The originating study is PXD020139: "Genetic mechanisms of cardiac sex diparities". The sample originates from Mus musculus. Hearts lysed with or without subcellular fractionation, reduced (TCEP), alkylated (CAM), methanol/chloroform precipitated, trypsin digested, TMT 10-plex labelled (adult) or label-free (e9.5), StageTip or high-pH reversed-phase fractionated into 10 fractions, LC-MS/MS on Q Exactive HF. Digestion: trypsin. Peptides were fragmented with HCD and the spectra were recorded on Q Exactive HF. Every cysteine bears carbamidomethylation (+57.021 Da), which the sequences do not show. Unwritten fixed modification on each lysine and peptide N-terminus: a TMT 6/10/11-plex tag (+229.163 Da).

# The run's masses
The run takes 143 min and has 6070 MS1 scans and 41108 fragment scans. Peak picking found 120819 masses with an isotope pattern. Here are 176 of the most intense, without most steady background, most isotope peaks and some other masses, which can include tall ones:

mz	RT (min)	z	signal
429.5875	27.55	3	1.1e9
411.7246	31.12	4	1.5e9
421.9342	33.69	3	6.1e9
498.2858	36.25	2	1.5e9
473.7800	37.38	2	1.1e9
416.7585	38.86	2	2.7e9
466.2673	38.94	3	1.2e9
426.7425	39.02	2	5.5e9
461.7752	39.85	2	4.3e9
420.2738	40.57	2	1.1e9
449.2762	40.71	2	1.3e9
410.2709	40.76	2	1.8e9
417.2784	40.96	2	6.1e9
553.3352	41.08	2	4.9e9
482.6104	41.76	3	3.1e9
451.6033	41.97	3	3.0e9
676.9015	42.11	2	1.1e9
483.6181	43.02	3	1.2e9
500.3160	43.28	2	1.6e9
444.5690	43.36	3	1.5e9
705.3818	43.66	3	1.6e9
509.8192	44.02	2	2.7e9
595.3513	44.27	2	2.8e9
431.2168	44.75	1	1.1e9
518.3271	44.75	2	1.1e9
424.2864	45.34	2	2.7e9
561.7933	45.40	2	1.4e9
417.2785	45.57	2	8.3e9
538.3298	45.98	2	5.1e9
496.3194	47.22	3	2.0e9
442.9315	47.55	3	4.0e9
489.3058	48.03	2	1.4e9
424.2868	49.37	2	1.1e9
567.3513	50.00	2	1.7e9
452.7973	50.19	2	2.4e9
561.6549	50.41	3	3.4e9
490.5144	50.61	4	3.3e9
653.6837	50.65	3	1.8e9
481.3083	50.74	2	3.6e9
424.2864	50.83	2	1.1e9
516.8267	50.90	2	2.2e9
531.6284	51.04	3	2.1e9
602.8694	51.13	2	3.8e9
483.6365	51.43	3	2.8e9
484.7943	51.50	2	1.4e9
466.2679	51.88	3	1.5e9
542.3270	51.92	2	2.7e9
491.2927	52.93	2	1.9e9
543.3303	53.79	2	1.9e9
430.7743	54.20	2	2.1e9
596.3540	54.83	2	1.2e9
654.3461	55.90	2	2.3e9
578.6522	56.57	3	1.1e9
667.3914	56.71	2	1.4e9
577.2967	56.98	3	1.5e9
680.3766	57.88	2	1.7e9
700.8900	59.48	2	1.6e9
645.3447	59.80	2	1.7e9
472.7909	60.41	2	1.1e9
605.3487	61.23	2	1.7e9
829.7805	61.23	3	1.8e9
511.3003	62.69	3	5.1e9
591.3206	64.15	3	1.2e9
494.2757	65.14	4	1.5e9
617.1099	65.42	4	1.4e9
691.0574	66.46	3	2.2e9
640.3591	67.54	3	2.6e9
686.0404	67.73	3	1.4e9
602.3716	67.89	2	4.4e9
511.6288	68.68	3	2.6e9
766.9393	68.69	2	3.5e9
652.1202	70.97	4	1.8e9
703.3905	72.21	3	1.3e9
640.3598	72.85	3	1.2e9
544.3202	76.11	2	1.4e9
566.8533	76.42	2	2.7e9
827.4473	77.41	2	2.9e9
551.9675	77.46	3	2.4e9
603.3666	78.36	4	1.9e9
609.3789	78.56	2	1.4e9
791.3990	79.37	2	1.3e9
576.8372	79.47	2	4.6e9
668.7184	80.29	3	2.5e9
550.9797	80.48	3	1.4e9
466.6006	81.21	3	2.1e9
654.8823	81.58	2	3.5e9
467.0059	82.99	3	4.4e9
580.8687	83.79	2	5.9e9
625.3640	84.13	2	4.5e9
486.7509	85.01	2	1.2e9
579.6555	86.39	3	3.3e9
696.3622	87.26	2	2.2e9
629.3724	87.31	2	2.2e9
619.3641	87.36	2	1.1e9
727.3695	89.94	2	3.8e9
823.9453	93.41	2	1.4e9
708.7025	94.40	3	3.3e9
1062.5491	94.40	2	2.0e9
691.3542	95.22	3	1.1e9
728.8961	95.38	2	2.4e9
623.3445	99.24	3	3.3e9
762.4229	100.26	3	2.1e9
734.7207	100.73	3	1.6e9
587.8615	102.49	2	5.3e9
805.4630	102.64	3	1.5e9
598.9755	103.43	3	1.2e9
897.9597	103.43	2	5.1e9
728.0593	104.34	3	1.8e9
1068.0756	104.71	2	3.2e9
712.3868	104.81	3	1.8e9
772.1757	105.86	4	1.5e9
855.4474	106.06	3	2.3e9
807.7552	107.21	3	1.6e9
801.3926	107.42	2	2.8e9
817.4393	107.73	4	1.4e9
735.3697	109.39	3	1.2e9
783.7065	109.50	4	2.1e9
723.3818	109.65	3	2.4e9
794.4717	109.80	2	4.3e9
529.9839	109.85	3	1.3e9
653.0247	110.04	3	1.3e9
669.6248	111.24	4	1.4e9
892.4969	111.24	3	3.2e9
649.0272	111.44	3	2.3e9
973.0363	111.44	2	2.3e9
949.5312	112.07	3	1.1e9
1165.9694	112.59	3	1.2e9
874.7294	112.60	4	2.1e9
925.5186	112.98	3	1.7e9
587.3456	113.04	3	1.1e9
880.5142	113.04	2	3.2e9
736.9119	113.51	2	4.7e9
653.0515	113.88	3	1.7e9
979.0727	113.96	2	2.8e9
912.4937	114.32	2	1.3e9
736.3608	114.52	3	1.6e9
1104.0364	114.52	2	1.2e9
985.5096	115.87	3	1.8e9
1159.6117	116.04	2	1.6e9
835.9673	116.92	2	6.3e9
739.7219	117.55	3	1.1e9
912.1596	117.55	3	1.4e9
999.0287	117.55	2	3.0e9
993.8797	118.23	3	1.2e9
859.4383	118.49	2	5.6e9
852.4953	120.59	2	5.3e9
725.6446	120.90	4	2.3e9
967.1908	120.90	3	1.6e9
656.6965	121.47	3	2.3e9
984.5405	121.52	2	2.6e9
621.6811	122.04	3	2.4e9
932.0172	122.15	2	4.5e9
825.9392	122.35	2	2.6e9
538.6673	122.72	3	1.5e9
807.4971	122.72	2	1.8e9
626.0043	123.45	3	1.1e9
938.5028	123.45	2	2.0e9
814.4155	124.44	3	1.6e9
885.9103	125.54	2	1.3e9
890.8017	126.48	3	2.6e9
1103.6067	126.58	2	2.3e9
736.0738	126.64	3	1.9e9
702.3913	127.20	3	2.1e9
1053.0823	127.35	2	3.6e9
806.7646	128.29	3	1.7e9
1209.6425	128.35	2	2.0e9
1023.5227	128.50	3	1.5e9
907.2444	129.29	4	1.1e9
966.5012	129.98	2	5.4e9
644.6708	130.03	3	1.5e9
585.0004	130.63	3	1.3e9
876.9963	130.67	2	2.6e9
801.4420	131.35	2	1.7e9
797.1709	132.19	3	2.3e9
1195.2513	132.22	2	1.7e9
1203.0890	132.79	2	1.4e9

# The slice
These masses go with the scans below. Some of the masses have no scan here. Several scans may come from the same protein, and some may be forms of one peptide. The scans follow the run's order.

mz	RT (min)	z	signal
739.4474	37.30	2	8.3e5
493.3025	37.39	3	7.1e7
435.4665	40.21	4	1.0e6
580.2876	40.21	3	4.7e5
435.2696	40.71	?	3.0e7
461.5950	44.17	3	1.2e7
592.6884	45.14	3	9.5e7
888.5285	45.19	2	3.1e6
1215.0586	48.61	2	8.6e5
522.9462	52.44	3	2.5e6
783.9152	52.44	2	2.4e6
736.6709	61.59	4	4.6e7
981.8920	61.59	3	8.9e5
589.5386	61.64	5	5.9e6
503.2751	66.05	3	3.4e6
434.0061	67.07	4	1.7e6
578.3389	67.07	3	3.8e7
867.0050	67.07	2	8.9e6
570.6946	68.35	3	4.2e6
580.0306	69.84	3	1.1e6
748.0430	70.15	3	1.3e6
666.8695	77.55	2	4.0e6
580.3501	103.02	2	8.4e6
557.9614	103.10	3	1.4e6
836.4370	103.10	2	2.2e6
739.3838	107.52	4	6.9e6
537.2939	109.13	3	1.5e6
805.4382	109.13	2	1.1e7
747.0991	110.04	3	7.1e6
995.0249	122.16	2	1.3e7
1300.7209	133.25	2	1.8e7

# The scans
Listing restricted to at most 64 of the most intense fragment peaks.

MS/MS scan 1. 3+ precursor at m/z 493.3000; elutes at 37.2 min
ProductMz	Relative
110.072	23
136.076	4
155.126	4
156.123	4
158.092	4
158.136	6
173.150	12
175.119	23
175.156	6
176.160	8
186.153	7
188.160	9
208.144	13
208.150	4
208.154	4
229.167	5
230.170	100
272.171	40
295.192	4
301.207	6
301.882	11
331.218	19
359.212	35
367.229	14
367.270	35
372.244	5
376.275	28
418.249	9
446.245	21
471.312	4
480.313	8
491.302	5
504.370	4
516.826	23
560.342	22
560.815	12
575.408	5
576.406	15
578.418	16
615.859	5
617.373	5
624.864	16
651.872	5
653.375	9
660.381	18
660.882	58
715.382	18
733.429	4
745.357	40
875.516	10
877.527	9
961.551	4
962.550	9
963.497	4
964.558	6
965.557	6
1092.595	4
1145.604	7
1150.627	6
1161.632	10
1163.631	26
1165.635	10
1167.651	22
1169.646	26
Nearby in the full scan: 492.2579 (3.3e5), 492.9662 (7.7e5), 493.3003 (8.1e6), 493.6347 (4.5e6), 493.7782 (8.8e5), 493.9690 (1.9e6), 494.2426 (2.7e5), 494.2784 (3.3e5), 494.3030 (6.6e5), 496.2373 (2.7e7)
What it could be:
1. ESPSDKK	high, 90%
From: Matrin-3 (Matr3, Q8K310)
What each peak is:
| m/z | ion |
|---|---|
| 376.275 | y1 |
| 367.270 | y2²⁺ |
| 516.826 | y5²⁺ |
| 560.342 | y6²⁺ |
| 359.212 | b1 |
| 446.245 | b2 |
| 745.357 | b5 |
| 331.218 | a1 |
| 418.249 | a2 |
| 230.170 | tag ion |

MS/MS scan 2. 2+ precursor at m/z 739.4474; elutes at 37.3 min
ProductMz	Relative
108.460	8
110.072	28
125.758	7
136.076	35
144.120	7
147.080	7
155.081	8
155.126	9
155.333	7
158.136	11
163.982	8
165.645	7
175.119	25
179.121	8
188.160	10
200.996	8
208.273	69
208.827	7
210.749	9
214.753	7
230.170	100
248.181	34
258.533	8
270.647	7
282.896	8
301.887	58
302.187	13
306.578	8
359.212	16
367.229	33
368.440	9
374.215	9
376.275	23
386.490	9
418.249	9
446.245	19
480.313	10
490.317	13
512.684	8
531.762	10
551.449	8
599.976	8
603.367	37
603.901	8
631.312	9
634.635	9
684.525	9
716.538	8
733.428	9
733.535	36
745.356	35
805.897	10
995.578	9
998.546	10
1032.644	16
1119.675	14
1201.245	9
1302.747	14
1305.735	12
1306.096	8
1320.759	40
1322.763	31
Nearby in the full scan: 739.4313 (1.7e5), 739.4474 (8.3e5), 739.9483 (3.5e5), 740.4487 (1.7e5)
Same neutral mass as scan 1, at another charge and at about the same time. Shared peaks include scan 1's b1, b2, b5 and y1.
What it could be:
1. ESPSDKK	high, 85%
From: Matrin-3 (Matr3, Q8K310)
What each peak is:
| m/z | ion |
|---|---|
| 376.275 | y1 |
| 733.535 | y2 |
| 1032.644 | y5 |
| 1119.675 | y6 |
| 359.212 | b1 |
| 446.245 | b2 |
| 745.356 | b5 |
| 418.249 | a2 |
| 230.170 | tag ion |

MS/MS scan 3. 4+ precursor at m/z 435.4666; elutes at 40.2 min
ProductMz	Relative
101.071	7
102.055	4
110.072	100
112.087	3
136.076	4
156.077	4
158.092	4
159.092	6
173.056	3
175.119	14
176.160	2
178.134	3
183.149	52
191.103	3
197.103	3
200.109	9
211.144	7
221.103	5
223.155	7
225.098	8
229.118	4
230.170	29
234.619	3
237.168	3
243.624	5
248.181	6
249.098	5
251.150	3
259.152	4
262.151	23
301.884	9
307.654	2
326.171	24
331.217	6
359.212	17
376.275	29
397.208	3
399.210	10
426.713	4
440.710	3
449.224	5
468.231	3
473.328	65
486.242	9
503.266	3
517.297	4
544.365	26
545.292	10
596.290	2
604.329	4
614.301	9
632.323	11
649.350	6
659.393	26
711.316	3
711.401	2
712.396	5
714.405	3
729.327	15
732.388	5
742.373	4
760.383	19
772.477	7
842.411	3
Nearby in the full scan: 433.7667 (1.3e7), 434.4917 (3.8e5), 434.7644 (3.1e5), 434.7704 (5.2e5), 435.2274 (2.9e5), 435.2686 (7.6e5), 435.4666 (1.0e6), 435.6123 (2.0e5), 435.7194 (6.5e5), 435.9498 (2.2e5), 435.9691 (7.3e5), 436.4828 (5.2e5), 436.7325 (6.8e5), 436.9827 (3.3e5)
What it could be:
1. EWSQHIN[+0.9840]GASHSR	very high, 99%
From: Matrin-3 (Matr3, Q8K310)
What each peak is:
| m/z | ion |
|---|---|
| 175.119 | y1 |
| 262.151 | y2 |
| 399.210 | y3 |
| 200.109 | y3²⁺ |
| 486.242 | y4 |
| 243.624 | y4²⁺ |
| 614.301 | y6 |
| 307.654 | y6²⁺ |
| 729.327 | y7 |
| 842.411 | y8 |
| 359.212 | b1 |
| 545.292 | b2 |
| 632.323 | b3 |
| 760.383 | b4 |
| 449.224 | b5²⁺ |
| 158.092 | y1-NH3 |
| 191.103 | y3-H2O²⁺ |
| 468.231 | y4-H2O |
| 234.619 | y4-H2O²⁺ |
| 596.290 | y6-H2O |
| 711.316 | y7-H2O |
| 742.373 | b4-H2O |
| 440.710 | b5-NH3²⁺ |
| 331.217 | a1 |
| 517.297 | a2 |
| 604.329 | a3 |
| 732.388 | a4 |
| 173.056 | N[+0.9840]G internal |
| 197.103 | SH-CO internal |
| 223.155 | HI-CO internal |
| 225.098 | SH internal |
| 229.118 | IN[+0.9840] internal |
| 251.150 | HI internal |
| 101.071 | imm Q |
| 102.055 | imm E |
| 110.072 | imm H |
| 112.087 | imm R-NH3 |
| 159.092 | imm W |
| 230.170 | tag ion |

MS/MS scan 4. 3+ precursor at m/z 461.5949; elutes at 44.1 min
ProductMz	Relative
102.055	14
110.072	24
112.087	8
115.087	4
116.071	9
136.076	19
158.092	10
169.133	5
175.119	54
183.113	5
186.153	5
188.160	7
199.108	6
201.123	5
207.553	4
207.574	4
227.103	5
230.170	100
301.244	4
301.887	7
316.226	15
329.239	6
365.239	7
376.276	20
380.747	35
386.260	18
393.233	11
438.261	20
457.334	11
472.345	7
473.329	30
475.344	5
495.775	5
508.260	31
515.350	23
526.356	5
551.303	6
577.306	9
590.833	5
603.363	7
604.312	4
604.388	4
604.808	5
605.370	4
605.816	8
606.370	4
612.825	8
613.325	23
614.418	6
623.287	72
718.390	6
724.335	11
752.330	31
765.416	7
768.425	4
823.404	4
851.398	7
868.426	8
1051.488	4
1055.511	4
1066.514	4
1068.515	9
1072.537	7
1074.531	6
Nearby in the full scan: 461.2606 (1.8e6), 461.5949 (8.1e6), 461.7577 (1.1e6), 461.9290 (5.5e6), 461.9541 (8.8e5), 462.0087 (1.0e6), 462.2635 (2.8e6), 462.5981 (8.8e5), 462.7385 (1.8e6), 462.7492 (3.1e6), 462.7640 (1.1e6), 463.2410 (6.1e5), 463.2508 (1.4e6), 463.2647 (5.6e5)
What it could be:
1. YDDEVKR	very high, 99%
From: NADH dehydrogenase [ubiquinone] iron-sulfur protein 3, mitochondrial (Ndufs3, Q9DCT2)
What each peak is:
| m/z | ion |
|---|---|
| 175.119 | y1 |
| 316.226 | y3²⁺ |
| 380.747 | y4²⁺ |
| 438.261 | y5²⁺ |
| 495.775 | y6²⁺ |
| 393.233 | b1 |
| 508.260 | b2 |
| 623.287 | b3 |
| 752.330 | b4 |
| 851.398 | b5 |
| 158.092 | y1-NH3 |
| 515.350 | y2-NH3 |
| 614.418 | y3-NH3 |
| 365.239 | a1 |
| 724.335 | a4 |
| 823.404 | a5 |
| 457.334 | VK internal |
| 102.055 | imm E |
| 112.087 | imm R-NH3 |
| 136.076 | imm Y |
| 230.170 | tag ion |

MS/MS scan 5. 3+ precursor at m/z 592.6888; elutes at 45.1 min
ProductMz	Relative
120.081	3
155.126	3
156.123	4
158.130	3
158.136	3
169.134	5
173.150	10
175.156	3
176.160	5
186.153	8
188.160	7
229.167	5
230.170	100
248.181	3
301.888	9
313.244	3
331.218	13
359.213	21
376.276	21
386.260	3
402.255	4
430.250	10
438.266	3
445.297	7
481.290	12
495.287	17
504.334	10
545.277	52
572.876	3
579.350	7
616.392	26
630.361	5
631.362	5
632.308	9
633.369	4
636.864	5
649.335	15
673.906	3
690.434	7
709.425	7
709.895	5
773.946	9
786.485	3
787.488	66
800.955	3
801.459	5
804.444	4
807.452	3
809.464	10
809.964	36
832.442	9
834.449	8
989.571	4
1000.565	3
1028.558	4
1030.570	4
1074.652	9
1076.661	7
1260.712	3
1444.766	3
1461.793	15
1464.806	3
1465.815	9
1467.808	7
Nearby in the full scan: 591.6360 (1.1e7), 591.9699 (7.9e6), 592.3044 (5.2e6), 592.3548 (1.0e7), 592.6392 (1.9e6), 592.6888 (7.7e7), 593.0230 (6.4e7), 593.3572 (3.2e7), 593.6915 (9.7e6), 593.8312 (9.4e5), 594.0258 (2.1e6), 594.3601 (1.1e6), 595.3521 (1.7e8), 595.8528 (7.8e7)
What it could be:
1. EADSKPVSQK	very high, 99%
From: BAG family molecular chaperone regulator 3 (Bag3, Q9JLV1)
What each peak is:
| m/z | ion |
|---|---|
| 376.276 | y1 |
| 504.334 | y2 |
| 690.434 | y4 |
| 787.488 | y5 |
| 572.876 | y6²⁺ |
| 616.392 | y7²⁺ |
| 673.906 | y8²⁺ |
| 709.425 | y9²⁺ |
| 359.213 | b1 |
| 430.250 | b2 |
| 545.277 | b3 |
| 632.308 | b4 |
| 989.571 | b5 |
| 495.287 | b5²⁺ |
| 636.864 | b8²⁺ |
| 331.218 | a1 |
| 402.255 | a2 |
| 445.297 | SK internal |
| 631.362 | ADSK internal |
| 230.170 | tag ion |

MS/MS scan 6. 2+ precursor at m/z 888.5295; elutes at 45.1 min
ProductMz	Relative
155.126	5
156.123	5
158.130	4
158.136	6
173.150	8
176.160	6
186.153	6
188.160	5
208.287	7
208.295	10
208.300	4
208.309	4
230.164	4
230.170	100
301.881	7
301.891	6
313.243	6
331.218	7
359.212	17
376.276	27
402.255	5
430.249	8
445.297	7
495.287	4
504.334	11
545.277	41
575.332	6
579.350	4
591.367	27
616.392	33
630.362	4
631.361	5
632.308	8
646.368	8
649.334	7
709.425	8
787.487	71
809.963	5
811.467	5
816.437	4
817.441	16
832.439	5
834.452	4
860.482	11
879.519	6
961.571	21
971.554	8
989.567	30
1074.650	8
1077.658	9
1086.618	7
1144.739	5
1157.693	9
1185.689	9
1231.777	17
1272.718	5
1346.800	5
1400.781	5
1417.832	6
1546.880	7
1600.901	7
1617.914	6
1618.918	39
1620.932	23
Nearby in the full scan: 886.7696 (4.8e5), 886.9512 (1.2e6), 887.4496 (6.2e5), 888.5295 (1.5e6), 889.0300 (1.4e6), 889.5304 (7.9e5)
Same neutral mass as scan 5, at another charge and at about the same time. The peaks in common include scan 5's b4, b5, b5²⁺, y1, y2, y5, y7²⁺ and y9²⁺.
What it could be:
1. EADSKPVSQK	very high, 99%
From: BAG family molecular chaperone regulator 3 (Bag3, Q9JLV1)
What each peak is:
| m/z | ion |
|---|---|
| 376.276 | y1 |
| 504.334 | y2 |
| 591.367 | y3 |
| 787.487 | y5 |
| 1144.739 | y6 |
| 1231.777 | y7 |
| 616.392 | y7²⁺ |
| 1346.800 | y8 |
| 1417.832 | y9 |
| 709.425 | y9²⁺ |
| 359.212 | b1 |
| 430.249 | b2 |
| 545.277 | b3 |
| 632.308 | b4 |
| 989.567 | b5 |
| 495.287 | b5²⁺ |
| 1086.618 | b6 |
| 1185.689 | b7 |
| 1272.718 | b8 |
| 1400.781 | b9 |
| 971.554 | b5-H2O |
| 331.218 | a1 |
| 402.255 | a2 |
| 961.571 | a5 |
| 1157.693 | a7 |
| 879.519 | precursor-H2O²⁺ |
| 445.297 | SK internal |
| 631.361 | ADSK internal |
| 230.170 | tag ion |

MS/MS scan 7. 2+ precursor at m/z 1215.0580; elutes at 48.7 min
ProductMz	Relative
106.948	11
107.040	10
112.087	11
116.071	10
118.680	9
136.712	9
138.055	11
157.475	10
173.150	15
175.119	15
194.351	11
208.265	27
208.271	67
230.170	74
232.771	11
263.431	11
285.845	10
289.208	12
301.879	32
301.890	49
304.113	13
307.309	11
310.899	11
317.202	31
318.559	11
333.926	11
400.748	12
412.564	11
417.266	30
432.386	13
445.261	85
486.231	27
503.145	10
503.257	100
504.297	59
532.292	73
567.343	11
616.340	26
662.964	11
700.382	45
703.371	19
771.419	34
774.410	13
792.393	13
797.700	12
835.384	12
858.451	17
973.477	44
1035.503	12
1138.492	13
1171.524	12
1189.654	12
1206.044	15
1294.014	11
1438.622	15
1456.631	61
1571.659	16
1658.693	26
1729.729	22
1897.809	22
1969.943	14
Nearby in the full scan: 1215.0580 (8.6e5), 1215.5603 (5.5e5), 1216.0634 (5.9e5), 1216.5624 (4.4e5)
What it could be:
1. SQSPAASDCSSSSSSASLPSSGR	very high, 99%
From: BAG family molecular chaperone regulator 3 (Bag3, Q9JLV1)
What each peak is:
| m/z | ion |
|---|---|
| 175.119 | y1 |
| 503.257 | y5 |
| 616.340 | y6 |
| 703.371 | y7 |
| 774.410 | y8 |
| 1035.503 | y11 |
| 1456.631 | y15 |
| 1571.659 | y16 |
| 1658.693 | y17 |
| 1729.729 | y18 |
| 1897.809 | y20 |
| 317.202 | b1 |
| 445.261 | b2 |
| 532.292 | b3 |
| 700.382 | b5 |
| 771.419 | b6 |
| 858.451 | b7 |
| 973.477 | b8 |
| 486.231 | y5-NH3 |
| 1438.622 | y15-H2O |
| 289.208 | a1 |
| 417.266 | a2 |
| 504.297 | a3 |
| 1206.044 | precursor-H2O²⁺ |
| 112.087 | imm R-NH3 |
| 230.170 | tag ion |

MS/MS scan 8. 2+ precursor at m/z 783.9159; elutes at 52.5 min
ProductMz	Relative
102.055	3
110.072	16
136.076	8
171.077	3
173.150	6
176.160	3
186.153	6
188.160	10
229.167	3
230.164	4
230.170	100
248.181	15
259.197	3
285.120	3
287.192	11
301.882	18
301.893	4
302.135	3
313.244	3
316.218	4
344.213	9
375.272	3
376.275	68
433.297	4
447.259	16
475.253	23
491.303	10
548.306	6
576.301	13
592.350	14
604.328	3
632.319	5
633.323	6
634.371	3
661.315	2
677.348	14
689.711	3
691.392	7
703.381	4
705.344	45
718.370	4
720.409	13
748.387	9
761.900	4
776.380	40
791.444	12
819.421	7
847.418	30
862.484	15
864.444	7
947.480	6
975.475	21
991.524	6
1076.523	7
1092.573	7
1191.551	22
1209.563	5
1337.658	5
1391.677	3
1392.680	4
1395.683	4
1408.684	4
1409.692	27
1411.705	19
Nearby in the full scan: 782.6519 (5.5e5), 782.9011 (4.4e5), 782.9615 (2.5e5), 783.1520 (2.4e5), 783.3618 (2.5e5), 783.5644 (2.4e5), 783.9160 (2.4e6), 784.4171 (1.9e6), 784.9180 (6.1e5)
What it could be:
1. GGMTEAAQTDK	very high, 99%
From: BAG family molecular chaperone regulator 3 (Bag3, Q9JLV1)
What each peak is:
| m/z | ion |
|---|---|
| 376.275 | y1 |
| 491.303 | y2 |
| 592.350 | y3 |
| 720.409 | y4 |
| 791.444 | y5 |
| 862.484 | y6 |
| 991.524 | y7 |
| 1092.573 | y8 |
| 287.192 | b1 |
| 344.213 | b2 |
| 475.253 | b3 |
| 576.301 | b4 |
| 705.344 | b5 |
| 776.380 | b6 |
| 847.418 | b7 |
| 975.475 | b8 |
| 1076.523 | b9 |
| 1191.551 | b10 |
| 703.381 | y4-NH3 |
| 259.197 | a1 |
| 316.218 | a2 |
| 447.259 | a3 |
| 548.306 | a4 |
| 677.348 | a5 |
| 748.387 | a6 |
| 819.421 | a7 |
| 947.480 | a8 |
| 302.135 | TEA internal |
| 102.055 | imm E |
| 230.170 | tag ion |

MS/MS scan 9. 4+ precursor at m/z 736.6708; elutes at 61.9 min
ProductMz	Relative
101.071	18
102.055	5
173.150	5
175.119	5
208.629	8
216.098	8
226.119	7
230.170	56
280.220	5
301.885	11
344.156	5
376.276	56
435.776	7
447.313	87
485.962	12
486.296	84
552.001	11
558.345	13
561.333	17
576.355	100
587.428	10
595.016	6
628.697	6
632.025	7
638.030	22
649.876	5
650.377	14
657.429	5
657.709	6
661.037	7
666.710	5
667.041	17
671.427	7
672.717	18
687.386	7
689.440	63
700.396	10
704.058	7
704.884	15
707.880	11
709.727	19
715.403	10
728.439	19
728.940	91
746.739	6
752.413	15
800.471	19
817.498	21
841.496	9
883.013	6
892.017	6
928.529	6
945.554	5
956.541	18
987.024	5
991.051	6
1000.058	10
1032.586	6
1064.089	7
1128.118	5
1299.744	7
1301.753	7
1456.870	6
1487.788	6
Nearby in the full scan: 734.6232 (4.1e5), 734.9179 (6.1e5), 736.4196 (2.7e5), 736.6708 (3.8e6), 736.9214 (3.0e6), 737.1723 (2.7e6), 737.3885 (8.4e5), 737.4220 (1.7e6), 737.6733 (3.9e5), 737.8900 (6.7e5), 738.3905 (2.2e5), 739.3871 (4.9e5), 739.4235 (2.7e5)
What it could be:
1. KGPENKDPQTESQQLEAK	very high, 99%
From: BAG family molecular chaperone regulator 3 (Bag3, Q9JLV1)
What each peak is:
| m/z | ion |
|---|---|
| 376.276 | y1 |
| 447.313 | y2 |
| 576.355 | y3 |
| 689.440 | y4 |
| 817.498 | y5 |
| 945.554 | y6 |
| 1032.586 | y7 |
| 1487.788 | y11 |
| 587.428 | b1 |
| 435.776 | b4²⁺ |
| 671.427 | b6²⁺ |
| 1456.870 | b7 |
| 728.940 | b7²⁺ |
| 486.296 | b7³⁺ |
| 841.496 | b9²⁺ |
| 561.333 | b9³⁺ |
| 892.017 | b10²⁺ |
| 595.016 | b10³⁺ |
| 956.541 | b11²⁺ |
| 638.030 | b11³⁺ |
| 1000.058 | b12²⁺ |
| 667.041 | b12³⁺ |
| 1064.089 | b13²⁺ |
| 709.727 | b13³⁺ |
| 1128.118 | b14²⁺ |
| 752.413 | b14³⁺ |
| 558.345 | y3-H2O |
| 800.471 | y5-NH3 |
| 928.529 | y6-NH3 |
| 883.013 | b10-H2O²⁺ |
| 991.051 | b12-H2O²⁺ |
| 216.098 | SQ internal |
| 226.119 | PQ internal |
| 344.156 | SQQ internal |
| 101.071 | imm Q |
| 102.055 | imm E |
| 230.170 | tag ion |

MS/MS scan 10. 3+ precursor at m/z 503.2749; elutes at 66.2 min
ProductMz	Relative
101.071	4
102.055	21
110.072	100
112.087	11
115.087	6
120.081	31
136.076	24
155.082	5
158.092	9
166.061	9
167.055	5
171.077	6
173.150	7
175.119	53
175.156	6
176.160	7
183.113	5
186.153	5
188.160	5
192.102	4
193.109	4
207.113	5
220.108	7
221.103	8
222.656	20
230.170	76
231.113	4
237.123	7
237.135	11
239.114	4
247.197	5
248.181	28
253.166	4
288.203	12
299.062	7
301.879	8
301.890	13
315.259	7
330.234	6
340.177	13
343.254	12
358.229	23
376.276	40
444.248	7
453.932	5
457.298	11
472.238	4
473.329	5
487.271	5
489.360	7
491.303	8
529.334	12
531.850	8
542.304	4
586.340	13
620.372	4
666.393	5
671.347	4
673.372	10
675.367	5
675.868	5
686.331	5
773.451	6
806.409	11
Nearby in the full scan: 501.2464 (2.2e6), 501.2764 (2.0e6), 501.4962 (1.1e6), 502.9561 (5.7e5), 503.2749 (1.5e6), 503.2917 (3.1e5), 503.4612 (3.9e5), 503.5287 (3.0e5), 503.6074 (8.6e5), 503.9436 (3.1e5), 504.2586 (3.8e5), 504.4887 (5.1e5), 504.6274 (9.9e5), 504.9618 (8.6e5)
What it could be:
1. QVESFEDLRR	moderate, 75%
From: THO complex subunit 2 (Thoc2, B1AZI6), if the peptide is right
What each peak is:
| m/z | ion |
|---|---|
| 175.119 | y1 |
| 222.656 | y3²⁺ |
| 358.229 | b1 |
| 457.298 | b2 |
| 586.340 | b3 |
| 673.372 | b4 |
| 158.092 | y1-NH3 |
| 542.304 | y4-NH3 |
| 671.347 | y5-NH3 |
| 330.234 | a1 |
| 101.071 | imm Q |
| 102.055 | imm E |
| 112.087 | imm R-NH3 |
| 120.081 | imm F |
| 230.170 | tag ion |

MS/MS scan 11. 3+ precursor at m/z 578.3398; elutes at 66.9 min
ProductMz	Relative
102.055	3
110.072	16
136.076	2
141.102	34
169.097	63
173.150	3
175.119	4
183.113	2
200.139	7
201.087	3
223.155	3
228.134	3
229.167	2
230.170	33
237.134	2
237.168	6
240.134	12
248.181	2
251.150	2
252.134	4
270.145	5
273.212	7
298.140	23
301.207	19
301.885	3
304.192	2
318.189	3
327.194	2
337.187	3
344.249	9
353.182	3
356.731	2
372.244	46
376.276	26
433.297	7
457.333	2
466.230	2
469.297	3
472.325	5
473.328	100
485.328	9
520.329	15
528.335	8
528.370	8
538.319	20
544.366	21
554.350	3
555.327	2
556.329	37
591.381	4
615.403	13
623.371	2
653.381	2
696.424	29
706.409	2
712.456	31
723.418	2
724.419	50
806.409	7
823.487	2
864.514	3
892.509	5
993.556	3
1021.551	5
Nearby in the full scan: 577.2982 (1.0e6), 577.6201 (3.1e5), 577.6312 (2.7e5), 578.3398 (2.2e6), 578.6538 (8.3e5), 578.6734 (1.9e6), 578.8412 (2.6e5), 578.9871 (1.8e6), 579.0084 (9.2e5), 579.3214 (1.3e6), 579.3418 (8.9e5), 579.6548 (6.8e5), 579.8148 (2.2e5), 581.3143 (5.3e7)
What it could be:
1. AAPSPAPAEPAAPK	very high, 99%
From: BAG family molecular chaperone regulator 3 (Bag3, Q9JLV1)
What each peak is:
| m/z | ion |
|---|---|
| 376.276 | y1 |
| 473.328 | y2 |
| 237.168 | y2²⁺ |
| 544.366 | y3 |
| 615.403 | y4 |
| 712.456 | y5 |
| 356.731 | y5²⁺ |
| 301.207 | b1 |
| 372.244 | b2 |
| 469.297 | b3 |
| 556.329 | b4 |
| 653.381 | b5 |
| 724.419 | b6 |
| 892.509 | b8 |
| 1021.551 | b9 |
| 823.487 | y6-H2O |
| 538.319 | b4-H2O |
| 706.409 | b6-H2O |
| 273.212 | a1 |
| 344.249 | a2 |
| 528.335 | a4 |
| 696.424 | a6 |
| 864.514 | a8 |
| 993.556 | a9 |
| 141.102 | AP-CO internal |
| 169.097 | AP internal |
| 201.087 | AE internal |
| 240.134 | APA internal |
| 298.140 | PAE internal |
| 337.187 | PAPA internal |
| 353.182 | APSP internal |
| 466.230 | PAPAE internal |
| 102.055 | imm E |
| 230.170 | tag ion |

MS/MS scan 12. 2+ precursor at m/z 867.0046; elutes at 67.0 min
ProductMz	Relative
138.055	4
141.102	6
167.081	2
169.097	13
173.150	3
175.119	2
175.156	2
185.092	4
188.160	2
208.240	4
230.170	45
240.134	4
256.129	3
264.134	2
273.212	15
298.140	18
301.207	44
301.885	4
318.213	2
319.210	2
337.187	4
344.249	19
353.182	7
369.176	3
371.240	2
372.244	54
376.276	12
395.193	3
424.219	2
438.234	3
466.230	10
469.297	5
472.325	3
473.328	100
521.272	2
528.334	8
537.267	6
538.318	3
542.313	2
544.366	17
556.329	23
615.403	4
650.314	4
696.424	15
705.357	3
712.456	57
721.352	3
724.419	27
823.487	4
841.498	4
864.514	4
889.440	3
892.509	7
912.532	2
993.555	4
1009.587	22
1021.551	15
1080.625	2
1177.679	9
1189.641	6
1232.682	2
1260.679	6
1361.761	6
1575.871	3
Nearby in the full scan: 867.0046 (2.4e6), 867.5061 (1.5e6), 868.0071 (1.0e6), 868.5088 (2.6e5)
The same neutral mass as scan 11, in a different charge state and at about the same time. The peaks in common include that scan's b6, b8, b9, y1, y2, y3, y4 and y5.
What it could be:
1. AAPSPAPAEPAAPK	very high, 99%
From: BAG family molecular chaperone regulator 3 (Bag3, Q9JLV1)
What each peak is:
| m/z | ion |
|---|---|
| 376.276 | y1 |
| 473.328 | y2 |
| 544.366 | y3 |
| 615.403 | y4 |
| 712.456 | y5 |
| 841.498 | y6 |
| 912.532 | y7 |
| 1009.587 | y8 |
| 1080.625 | y9 |
| 1177.679 | y10 |
| 1361.761 | y12 |
| 301.207 | b1 |
| 372.244 | b2 |
| 469.297 | b3 |
| 556.329 | b4 |
| 724.419 | b6 |
| 892.509 | b8 |
| 1021.551 | b9 |
| 1189.641 | b11 |
| 1260.679 | b12 |
| 823.487 | y6-H2O |
| 538.318 | b4-H2O |
| 273.212 | a1 |
| 344.249 | a2 |
| 528.334 | a4 |
| 696.424 | a6 |
| 864.514 | a8 |
| 993.555 | a9 |
| 1232.682 | a12 |
| 141.102 | AP-CO internal |
| 167.081 | PS-H2O internal |
| 169.097 | AP internal |
| 185.092 | PS internal |
| 240.134 | APA internal |
| 256.129 | APS internal |
| 298.140 | PAE internal |
| 337.187 | PAPA internal |
| 353.182 | APSP internal |
| 369.176 | APAE internal |
| 395.193 | PAEP internal |
| 466.230 | PAPAE internal |
| 521.272 | PSPAPA internal |
| 537.267 | PAEPAA internal |
| 230.170 | tag ion |

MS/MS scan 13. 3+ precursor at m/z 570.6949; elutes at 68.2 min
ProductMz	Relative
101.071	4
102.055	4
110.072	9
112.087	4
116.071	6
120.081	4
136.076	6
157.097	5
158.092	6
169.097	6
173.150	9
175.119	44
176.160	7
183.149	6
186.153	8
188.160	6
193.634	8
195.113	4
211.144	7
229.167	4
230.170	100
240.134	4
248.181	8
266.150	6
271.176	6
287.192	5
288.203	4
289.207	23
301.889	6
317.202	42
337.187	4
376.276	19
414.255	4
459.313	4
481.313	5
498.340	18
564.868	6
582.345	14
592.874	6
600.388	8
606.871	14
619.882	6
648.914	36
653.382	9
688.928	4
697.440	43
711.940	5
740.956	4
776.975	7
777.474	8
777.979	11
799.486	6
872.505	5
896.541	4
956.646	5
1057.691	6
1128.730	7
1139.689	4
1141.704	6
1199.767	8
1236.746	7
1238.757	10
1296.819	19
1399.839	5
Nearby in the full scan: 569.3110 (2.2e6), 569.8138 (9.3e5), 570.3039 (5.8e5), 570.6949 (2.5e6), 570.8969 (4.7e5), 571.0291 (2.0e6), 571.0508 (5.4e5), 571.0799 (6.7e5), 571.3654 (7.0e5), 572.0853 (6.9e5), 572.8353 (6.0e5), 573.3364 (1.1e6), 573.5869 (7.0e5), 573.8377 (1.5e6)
What it could be:
1. SPPAATTKPLLR	very high, 99%
From: Membrane progesterone receptor epsilon (Paqr9, Q6TCG2)
What each peak is:
| m/z | ion |
|---|---|
| 175.119 | y1 |
| 288.203 | y2 |
| 498.340 | y4 |
| 956.646 | y6 |
| 1057.691 | y7 |
| 1128.730 | y8 |
| 564.868 | y8²⁺ |
| 1199.767 | y9 |
| 600.388 | y9²⁺ |
| 1296.819 | y10 |
| 648.914 | y10²⁺ |
| 697.440 | y11²⁺ |
| 317.202 | b1 |
| 414.255 | b2 |
| 582.345 | b4 |
| 653.382 | b5 |
| 606.871 | b8²⁺ |
| 711.940 | b10²⁺ |
| 158.092 | y1-NH3 |
| 271.176 | y2-NH3 |
| 481.313 | y4-NH3 |
| 688.928 | y11-NH3²⁺ |
| 289.207 | a1 |
| 169.097 | PA internal |
| 183.149 | PL-CO internal |
| 195.113 | PP internal |
| 211.144 | PL internal |
| 240.134 | PAA internal |
| 266.150 | PPA internal |
| 337.187 | PPAA internal |
| 459.313 | TK internal |
| 799.486 | PAATTK internal |
| 112.087 | imm R-NH3 |
| 230.170 | tag ion |

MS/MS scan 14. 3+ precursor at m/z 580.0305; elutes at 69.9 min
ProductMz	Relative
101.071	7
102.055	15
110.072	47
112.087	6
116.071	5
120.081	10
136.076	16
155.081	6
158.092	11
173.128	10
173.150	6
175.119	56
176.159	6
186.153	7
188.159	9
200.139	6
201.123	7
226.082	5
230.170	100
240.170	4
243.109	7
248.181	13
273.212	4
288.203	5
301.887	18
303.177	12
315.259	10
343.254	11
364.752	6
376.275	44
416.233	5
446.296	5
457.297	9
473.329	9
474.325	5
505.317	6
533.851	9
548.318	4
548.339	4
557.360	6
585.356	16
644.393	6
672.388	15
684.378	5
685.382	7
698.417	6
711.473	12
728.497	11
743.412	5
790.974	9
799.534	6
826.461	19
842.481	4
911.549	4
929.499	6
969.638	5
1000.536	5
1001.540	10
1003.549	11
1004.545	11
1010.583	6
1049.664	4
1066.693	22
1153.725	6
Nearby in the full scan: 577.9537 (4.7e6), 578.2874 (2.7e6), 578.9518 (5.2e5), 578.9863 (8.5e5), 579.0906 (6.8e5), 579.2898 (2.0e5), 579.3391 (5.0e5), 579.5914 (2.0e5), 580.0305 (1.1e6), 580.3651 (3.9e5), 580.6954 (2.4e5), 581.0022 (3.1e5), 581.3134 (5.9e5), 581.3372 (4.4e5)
What it could be:
1. LNQSPGLAPVKR	very high, 99%
From: Activity-dependent neuroprotector homeobox protein (Adnp, Q9Z103)
What each peak is:
| m/z | ion |
|---|---|
| 175.119 | y1 |
| 728.497 | y4 |
| 364.752 | y4²⁺ |
| 799.534 | y5 |
| 969.638 | y7 |
| 1066.693 | y8 |
| 533.851 | y8²⁺ |
| 1153.725 | y9 |
| 698.417 | y11²⁺ |
| 343.254 | b1 |
| 457.297 | b2 |
| 585.356 | b3 |
| 672.388 | b4 |
| 826.461 | b6 |
| 1010.583 | b8 |
| 158.092 | y1-NH3 |
| 711.473 | y4-NH3 |
| 1049.664 | y8-NH3 |
| 315.259 | a1 |
| 557.360 | a3 |
| 644.393 | a4 |
| 101.071 | imm Q |
| 112.087 | imm R-NH3 |
| 230.170 | tag ion |

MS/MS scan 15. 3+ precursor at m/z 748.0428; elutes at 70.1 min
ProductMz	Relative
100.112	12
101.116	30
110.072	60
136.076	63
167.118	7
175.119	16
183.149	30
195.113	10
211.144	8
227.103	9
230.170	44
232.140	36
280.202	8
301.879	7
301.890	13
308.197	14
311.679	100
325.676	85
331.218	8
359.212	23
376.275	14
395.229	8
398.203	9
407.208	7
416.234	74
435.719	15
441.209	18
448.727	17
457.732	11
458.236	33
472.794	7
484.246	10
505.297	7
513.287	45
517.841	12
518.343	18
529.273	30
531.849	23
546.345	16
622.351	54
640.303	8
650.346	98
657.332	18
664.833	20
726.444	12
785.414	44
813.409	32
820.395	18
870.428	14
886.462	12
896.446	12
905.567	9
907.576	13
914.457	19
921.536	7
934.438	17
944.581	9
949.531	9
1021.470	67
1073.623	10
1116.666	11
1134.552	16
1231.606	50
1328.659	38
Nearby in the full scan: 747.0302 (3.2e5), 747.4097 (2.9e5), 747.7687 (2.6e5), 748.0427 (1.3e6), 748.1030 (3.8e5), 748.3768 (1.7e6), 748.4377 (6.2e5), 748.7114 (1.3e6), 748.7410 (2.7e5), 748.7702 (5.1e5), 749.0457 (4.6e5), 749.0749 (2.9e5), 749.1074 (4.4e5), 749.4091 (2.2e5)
What it could be:
1. EGPHYTPPISNYQAPEGR	very high, 99%
From: Large ribosomal subunit protein mL40 (Mrpl40, Q9Z2Q5)
What each peak is:
| m/z | ion |
|---|---|
| 175.119 | y1 |
| 232.140 | y2 |
| 458.236 | y4 |
| 529.273 | y5 |
| 657.332 | y6 |
| 820.395 | y7 |
| 934.438 | y8 |
| 1021.470 | y9 |
| 1134.552 | y10 |
| 1231.606 | y11 |
| 1328.659 | y12 |
| 664.833 | y12²⁺ |
| 359.212 | b1 |
| 416.234 | b2 |
| 513.287 | b3 |
| 650.346 | b4 |
| 325.676 | b4²⁺ |
| 813.409 | b5 |
| 407.208 | b5²⁺ |
| 914.457 | b6 |
| 457.732 | b6²⁺ |
| 441.209 | y4-NH3 |
| 640.303 | y6-NH3 |
| 398.203 | b5-H2O²⁺ |
| 896.446 | b6-H2O |
| 448.727 | b6-H2O²⁺ |
| 331.218 | a1 |
| 622.351 | a4 |
| 785.414 | a5 |
| 886.462 | a6 |
| 167.118 | PP-CO internal |
| 183.149 | PI-CO internal |
| 195.113 | PP internal |
| 211.144 | PI internal |
| 227.103 | PE internal |
| 308.197 | PPI internal |
| 395.229 | PPIS internal |
| 110.072 | imm H |
| 136.076 | imm Y |
| 230.170 | tag ion |

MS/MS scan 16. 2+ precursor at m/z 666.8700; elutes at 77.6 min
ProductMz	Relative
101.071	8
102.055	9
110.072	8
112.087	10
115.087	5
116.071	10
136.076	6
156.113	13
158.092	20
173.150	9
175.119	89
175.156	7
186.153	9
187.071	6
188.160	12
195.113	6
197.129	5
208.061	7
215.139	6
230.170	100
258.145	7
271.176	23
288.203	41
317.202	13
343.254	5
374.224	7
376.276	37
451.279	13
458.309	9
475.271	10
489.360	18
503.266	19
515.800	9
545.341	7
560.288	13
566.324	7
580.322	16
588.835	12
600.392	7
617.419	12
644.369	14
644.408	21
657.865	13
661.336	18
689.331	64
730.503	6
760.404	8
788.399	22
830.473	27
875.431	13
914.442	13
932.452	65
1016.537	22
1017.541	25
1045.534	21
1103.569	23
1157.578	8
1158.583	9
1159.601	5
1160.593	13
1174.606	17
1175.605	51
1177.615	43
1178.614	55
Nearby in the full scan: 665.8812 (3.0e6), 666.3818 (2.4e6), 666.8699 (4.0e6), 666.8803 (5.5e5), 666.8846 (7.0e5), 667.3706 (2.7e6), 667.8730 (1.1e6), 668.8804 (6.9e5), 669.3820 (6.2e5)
What it could be:
1. SGEGEVSGLLR	very high, 99%
From: Transcription intermediary factor 1-beta (Trim28, Q62318)
What each peak is:
| m/z | ion |
|---|---|
| 175.119 | y1 |
| 288.203 | y2 |
| 458.309 | y4 |
| 545.341 | y5 |
| 644.408 | y6 |
| 830.473 | y8 |
| 1016.537 | y10 |
| 317.202 | b1 |
| 374.224 | b2 |
| 503.266 | b3 |
| 560.288 | b4 |
| 689.331 | b5 |
| 788.399 | b6 |
| 875.431 | b7 |
| 932.452 | b8 |
| 1045.534 | b9 |
| 158.092 | y1-NH3 |
| 271.176 | y2-NH3 |
| 914.442 | b8-H2O |
| 475.271 | a3 |
| 661.336 | a5 |
| 760.404 | a6 |
| 1017.541 | a9 |
| 657.865 | precursor-H2O²⁺ |
| 187.071 | GE internal |
| 258.145 | SGL internal |
| 102.055 | imm E |
| 112.087 | imm R-NH3 |
| 230.170 | tag ion |

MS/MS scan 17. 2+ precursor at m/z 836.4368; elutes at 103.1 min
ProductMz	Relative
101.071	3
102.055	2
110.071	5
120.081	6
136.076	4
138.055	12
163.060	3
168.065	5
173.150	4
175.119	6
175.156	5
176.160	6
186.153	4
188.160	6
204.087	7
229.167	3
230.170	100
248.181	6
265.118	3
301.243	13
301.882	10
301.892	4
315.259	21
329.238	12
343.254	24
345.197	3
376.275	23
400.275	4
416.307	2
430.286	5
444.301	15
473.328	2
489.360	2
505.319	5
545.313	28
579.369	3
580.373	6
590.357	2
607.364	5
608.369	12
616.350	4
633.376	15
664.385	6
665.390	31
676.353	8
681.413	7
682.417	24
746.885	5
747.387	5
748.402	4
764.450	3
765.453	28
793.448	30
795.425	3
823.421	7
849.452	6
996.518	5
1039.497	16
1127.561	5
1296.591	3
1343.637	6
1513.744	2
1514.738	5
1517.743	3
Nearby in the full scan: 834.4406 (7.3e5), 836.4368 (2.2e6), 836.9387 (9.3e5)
What it could be:
1. VTDMFTDQEK	very high, 99%
From: Coiled-coil domain-containing protein 90B, mitochondrial (Ccdc90b, Q8C3X2)
What each peak is:
| m/z | ion |
|---|---|
| 376.275 | y1 |
| 505.319 | y2 |
| 633.376 | y3 |
| 748.402 | y4 |
| 849.452 | y5 |
| 996.518 | y6 |
| 1127.561 | y7 |
| 1343.637 | y9 |
| 329.238 | b1 |
| 430.286 | b2 |
| 545.313 | b3 |
| 676.353 | b4 |
| 823.421 | b5 |
| 1039.497 | b7 |
| 1296.591 | b9 |
| 616.350 | y3-NH3 |
| 301.243 | a1 |
| 795.425 | a5 |
| 101.071 | imm Q |
| 102.055 | imm E |
| 120.081 | imm F |
| 230.170 | tag ion |

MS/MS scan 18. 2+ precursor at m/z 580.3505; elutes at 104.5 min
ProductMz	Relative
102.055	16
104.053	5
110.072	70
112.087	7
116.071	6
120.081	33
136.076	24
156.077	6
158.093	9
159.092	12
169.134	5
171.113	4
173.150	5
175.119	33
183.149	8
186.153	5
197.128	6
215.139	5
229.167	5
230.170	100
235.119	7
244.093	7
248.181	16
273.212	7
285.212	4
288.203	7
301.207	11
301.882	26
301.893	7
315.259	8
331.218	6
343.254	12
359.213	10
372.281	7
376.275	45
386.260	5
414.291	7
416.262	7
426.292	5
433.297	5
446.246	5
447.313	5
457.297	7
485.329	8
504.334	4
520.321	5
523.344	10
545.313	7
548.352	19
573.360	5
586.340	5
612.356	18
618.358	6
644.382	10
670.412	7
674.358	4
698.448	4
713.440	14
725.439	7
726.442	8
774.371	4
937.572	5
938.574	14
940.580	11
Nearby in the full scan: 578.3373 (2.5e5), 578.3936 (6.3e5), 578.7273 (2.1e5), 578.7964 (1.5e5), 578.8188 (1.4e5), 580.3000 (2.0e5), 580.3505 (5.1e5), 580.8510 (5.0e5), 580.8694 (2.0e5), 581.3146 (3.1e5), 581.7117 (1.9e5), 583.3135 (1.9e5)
What it could be: unknown

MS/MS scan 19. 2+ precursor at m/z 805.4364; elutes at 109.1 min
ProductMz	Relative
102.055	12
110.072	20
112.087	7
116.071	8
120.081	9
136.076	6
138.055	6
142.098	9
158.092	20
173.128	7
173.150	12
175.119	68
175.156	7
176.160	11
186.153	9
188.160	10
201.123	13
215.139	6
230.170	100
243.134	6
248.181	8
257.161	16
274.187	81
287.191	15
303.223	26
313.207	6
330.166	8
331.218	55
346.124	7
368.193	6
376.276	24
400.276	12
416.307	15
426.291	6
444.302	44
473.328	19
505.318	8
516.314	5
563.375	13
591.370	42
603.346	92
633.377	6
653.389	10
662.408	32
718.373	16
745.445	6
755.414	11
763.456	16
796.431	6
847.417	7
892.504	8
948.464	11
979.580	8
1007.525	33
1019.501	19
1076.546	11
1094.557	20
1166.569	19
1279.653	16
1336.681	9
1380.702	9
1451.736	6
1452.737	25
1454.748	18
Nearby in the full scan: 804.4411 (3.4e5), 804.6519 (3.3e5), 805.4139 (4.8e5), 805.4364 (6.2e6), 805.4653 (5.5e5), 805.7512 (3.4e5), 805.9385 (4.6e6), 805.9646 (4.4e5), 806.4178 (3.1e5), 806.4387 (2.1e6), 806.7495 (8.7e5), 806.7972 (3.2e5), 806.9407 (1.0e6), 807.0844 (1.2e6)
What it could be:
1. TLFATEDSLEVR	very high, 99%
From: Unconventional myosin-Ic (Myo1c, Q9WTI7)
What each peak is:
| m/z | ion |
|---|---|
| 175.119 | y1 |
| 274.187 | y2 |
| 516.314 | y4 |
| 603.346 | y5 |
| 718.373 | y6 |
| 847.417 | y7 |
| 948.464 | y8 |
| 1019.501 | y9 |
| 1166.569 | y10 |
| 1279.653 | y11 |
| 331.218 | b1 |
| 444.302 | b2 |
| 591.370 | b3 |
| 662.408 | b4 |
| 763.456 | b5 |
| 892.504 | b6 |
| 1007.525 | b7 |
| 1094.557 | b8 |
| 1336.681 | b10 |
| 158.092 | y1-NH3 |
| 257.161 | y2-NH3 |
| 426.291 | b2-H2O |
| 745.445 | b5-H2O |
| 1076.546 | b8-H2O |
| 303.223 | a1 |
| 416.307 | a2 |
| 563.375 | a3 |
| 796.431 | precursor-H2O²⁺ |
| 173.128 | SL-CO internal |
| 201.123 | SL internal |
| 215.139 | LE-CO internal |
| 243.134 | LE internal |
| 330.166 | SLE internal |
| 346.124 | TED internal |
| 102.055 | imm E |
| 112.087 | imm R-NH3 |
| 120.081 | imm F |
| 230.170 | tag ion |

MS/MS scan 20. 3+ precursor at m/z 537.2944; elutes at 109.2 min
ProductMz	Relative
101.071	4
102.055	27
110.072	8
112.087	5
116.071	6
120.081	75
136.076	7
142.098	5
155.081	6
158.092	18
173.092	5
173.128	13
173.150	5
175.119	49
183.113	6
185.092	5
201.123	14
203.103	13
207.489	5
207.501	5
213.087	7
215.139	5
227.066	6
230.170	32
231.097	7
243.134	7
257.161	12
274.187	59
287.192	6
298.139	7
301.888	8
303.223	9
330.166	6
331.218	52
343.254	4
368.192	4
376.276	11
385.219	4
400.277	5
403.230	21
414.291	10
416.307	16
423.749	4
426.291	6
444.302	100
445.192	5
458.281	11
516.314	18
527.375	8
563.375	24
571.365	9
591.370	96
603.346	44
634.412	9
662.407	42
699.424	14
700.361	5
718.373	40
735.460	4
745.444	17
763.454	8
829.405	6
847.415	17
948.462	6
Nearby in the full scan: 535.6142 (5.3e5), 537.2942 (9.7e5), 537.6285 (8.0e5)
Same neutral mass as scan 19, in a different charge state and at about the same time. Shared peaks include that scan's b5, y1, y2, y4, y5, y6, y7 and y8.
What it could be:
1. TLFATEDSLEVR	very high, 99%
From: Unconventional myosin-Ic (Myo1c, Q9WTI7)
What each peak is:
| m/z | ion |
|---|---|
| 175.119 | y1 |
| 274.187 | y2 |
| 403.230 | y3 |
| 516.314 | y4 |
| 603.346 | y5 |
| 718.373 | y6 |
| 847.415 | y7 |
| 948.462 | y8 |
| 331.218 | b1 |
| 444.302 | b2 |
| 591.370 | b3 |
| 662.407 | b4 |
| 763.454 | b5 |
| 158.092 | y1-NH3 |
| 257.161 | y2-NH3 |
| 385.219 | y3-H2O |
| 700.361 | y6-H2O |
| 829.405 | y7-H2O |
| 426.291 | b2-H2O |
| 745.444 | b5-H2O |
| 303.223 | a1 |
| 416.307 | a2 |
| 563.375 | a3 |
| 634.412 | a4 |
| 735.460 | a5 |
| 155.081 | AT-H2O internal |
| 173.092 | AT internal |
| 173.128 | SL-CO internal |
| 183.113 | SL-H2O internal |
| 201.123 | SL internal |
| 203.103 | TE-CO internal |
| 213.087 | TE-H2O internal |
| 215.139 | LE-CO internal |
| 231.097 | TE internal |
| 243.134 | LE internal |
| 330.166 | SLE internal |
| 445.192 | EDSL internal |
| 102.055 | imm E |
| 112.087 | imm R-NH3 |
| 120.081 | imm F |
| 230.170 | tag ion |

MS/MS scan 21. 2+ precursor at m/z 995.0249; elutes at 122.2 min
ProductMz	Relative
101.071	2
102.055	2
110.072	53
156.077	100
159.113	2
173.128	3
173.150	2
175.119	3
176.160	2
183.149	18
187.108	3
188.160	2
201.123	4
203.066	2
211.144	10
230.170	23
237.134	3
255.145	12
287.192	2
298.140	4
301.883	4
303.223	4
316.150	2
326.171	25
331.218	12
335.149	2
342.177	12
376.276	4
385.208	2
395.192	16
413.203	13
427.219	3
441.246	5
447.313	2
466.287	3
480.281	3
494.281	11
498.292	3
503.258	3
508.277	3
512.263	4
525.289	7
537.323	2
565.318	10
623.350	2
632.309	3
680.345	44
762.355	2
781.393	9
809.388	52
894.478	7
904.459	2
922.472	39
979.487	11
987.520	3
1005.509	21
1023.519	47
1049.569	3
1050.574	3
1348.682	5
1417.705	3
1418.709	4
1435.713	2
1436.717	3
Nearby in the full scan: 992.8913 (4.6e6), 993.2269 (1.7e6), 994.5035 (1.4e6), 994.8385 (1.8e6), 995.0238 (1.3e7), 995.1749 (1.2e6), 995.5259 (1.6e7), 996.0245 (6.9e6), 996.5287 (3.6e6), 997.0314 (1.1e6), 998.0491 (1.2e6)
What it could be:
1. TYADELTPIDSIVSVH	very high, 99%
From: NADH dehydrogenase [ubiquinone] iron-sulfur protein 3, mitochondrial (Ndufs3, Q9DCT2)
What each peak is:
| m/z | ion |
|---|---|
| 156.077 | y1 |
| 255.145 | y2 |
| 342.177 | y3 |
| 441.246 | y4 |
| 331.218 | b1 |
| 494.281 | b2 |
| 565.318 | b3 |
| 680.345 | b4 |
| 809.388 | b5 |
| 922.472 | b6 |
| 1023.519 | b7 |
| 1348.682 | b10 |
| 1435.713 | b11 |
| 237.134 | y2-H2O |
| 623.350 | y6-H2O |
| 1049.569 | y10-H2O |
| 525.289 | y10-H2O²⁺ |
| 904.459 | b6-H2O |
| 1005.509 | b7-H2O |
| 1417.705 | b11-H2O |
| 303.223 | a1 |
| 466.287 | a2 |
| 537.323 | a3 |
| 781.393 | a5 |
| 894.478 | a6 |
| 159.113 | VS-CO internal |
| 173.128 | SI-CO internal |
| 183.149 | PI-CO internal |
| 187.108 | VS internal |
| 201.123 | SI internal |
| 203.066 | DS internal |
| 211.144 | PI internal |
| 298.140 | IDS-H2O internal |
| 316.150 | IDS internal |
| 326.171 | PID internal |
| 413.203 | PIDS internal |
| 427.219 | TPID internal |
| 102.055 | imm E |
| 110.072 | imm H |
| 230.170 | tag ion |
| 1050.574 | y10-H2O M+1 |
| 1418.709 | b11-H2O M+1 |
| 1436.717 | b11 M+1 |

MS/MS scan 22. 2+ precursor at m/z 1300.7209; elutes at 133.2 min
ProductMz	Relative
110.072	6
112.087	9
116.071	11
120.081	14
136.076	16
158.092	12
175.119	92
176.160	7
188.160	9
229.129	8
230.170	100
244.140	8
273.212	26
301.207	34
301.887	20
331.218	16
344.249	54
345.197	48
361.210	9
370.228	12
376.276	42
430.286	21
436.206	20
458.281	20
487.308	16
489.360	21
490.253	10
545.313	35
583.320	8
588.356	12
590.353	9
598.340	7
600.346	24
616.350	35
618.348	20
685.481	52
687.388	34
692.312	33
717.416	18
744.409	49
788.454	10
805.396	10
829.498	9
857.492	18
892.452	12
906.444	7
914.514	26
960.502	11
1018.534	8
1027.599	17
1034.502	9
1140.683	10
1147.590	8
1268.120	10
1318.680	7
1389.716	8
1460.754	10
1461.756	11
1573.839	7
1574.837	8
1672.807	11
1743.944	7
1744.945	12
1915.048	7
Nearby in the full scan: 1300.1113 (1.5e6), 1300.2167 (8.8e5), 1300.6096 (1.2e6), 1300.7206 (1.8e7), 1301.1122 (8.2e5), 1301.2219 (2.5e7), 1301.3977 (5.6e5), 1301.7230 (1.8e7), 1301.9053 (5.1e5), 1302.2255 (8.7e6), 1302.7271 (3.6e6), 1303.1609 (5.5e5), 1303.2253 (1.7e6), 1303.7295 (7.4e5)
What it could be:
1. DLSAAGIGLLAAATQSLSMPASLGR	very high, 99%
From: Matrin-3 (Matr3, Q8K310)
What each peak is:
| m/z | ion |
|---|---|
| 175.119 | y1 |
| 600.346 | y6 |
| 1018.534 | y10 |
| 1318.680 | y13 |
| 1389.716 | y14 |
| 1460.754 | y15 |
| 1573.839 | y16 |
| 1743.944 | y18 |
| 345.197 | b1 |
| 458.281 | b2 |
| 545.313 | b3 |
| 616.350 | b4 |
| 687.388 | b5 |
| 744.409 | b6 |
| 857.492 | b7 |
| 914.514 | b8 |
| 1027.599 | b9 |
| 1140.683 | b10 |
| 158.092 | y1-NH3 |
| 583.320 | y6-NH3 |
| 598.340 | b4-H2O |
| 430.286 | a2 |
| 588.356 | a4 |
| 829.498 | a7 |
| 112.087 | imm R-NH3 |
| 230.170 | tag ion |
| 1461.756 | y15 M+1 |
| 1574.837 | y16 M+1 |
| 1744.945 | y18 M+1 |

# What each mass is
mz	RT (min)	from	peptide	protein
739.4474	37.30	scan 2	ESPSDKK	Matr3
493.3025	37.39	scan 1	ESPSDKK	Matr3
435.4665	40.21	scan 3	EWSQHIN[+0.9840]GASHSR	Matr3
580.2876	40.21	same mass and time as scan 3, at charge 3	EWSQHIN[+0.9840]GASHSR	Matr3
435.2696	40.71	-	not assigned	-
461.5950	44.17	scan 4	YDDEVKR	Ndufs3
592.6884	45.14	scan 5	EADSKPVSQK	Bag3
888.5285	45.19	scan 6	EADSKPVSQK	Bag3
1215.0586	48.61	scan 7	SQSPAASDCSSSSSSASLPSSGR	Bag3
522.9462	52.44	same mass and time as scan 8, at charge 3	GGMTEAAQTDK	Bag3
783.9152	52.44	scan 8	GGMTEAAQTDK	Bag3
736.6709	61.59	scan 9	KGPENKDPQTESQQLEAK	Bag3
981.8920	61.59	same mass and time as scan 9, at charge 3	KGPENKDPQTESQQLEAK	Bag3
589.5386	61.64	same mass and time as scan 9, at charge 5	KGPENKDPQTESQQLEAK	Bag3
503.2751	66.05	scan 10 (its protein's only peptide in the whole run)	QVESFEDLRR (uncertain)	Thoc2, if the peptide is right (rests on one peptide)
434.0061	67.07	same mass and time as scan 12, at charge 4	AAPSPAPAEPAAPK	Bag3
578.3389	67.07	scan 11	AAPSPAPAEPAAPK	Bag3
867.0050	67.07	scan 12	AAPSPAPAEPAAPK	Bag3
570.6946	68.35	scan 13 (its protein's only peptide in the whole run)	SPPAATTKPLLR	Paqr9 (rests on one peptide)
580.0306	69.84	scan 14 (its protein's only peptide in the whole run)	LNQSPGLAPVKR	Adnp (rests on one peptide)
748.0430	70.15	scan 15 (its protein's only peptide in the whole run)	EGPHYTPPISNYQAPEGR	Mrpl40 (rests on one peptide)
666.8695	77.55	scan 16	SGEGEVSGLLR	Trim28
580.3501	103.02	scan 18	not assigned	-
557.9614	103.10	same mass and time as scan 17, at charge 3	VTDMFTDQEK	Ccdc90b
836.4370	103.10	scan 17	VTDMFTDQEK	Ccdc90b
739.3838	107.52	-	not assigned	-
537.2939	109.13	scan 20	TLFATEDSLEVR	Myo1c
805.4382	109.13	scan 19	TLFATEDSLEVR	Myo1c
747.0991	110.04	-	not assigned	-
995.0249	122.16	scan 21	TYADELTPIDSIVSVH	Ndufs3
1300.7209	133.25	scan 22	DLSAAGIGLLAAATQSLSMPASLGR	Matr3

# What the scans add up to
- Scans 1, 2, 3 and 22: 3 peptides of Matrin-3 (Matr3, Q8K310). These scans cover residues 20-44, 305-317 and 603-609 of its 846 residues.
- Scans 4 and 21: 2 peptides of NADH dehydrogenase [ubiquinone] iron-sulfur protein 3, mitochondrial (Ndufs3, Q9DCT2). These scans cover residues 144-159 and 211-217 of its 263 residues.
- Scans 5, 6, 7, 8, 9, 11 and 12: 5 peptides of BAG family molecular chaperone regulator 3 (Bag3, Q9JLV1). These scans cover residues 142-152, 177-199, 350-359, 401-414 and 540-557 of its 577 residues.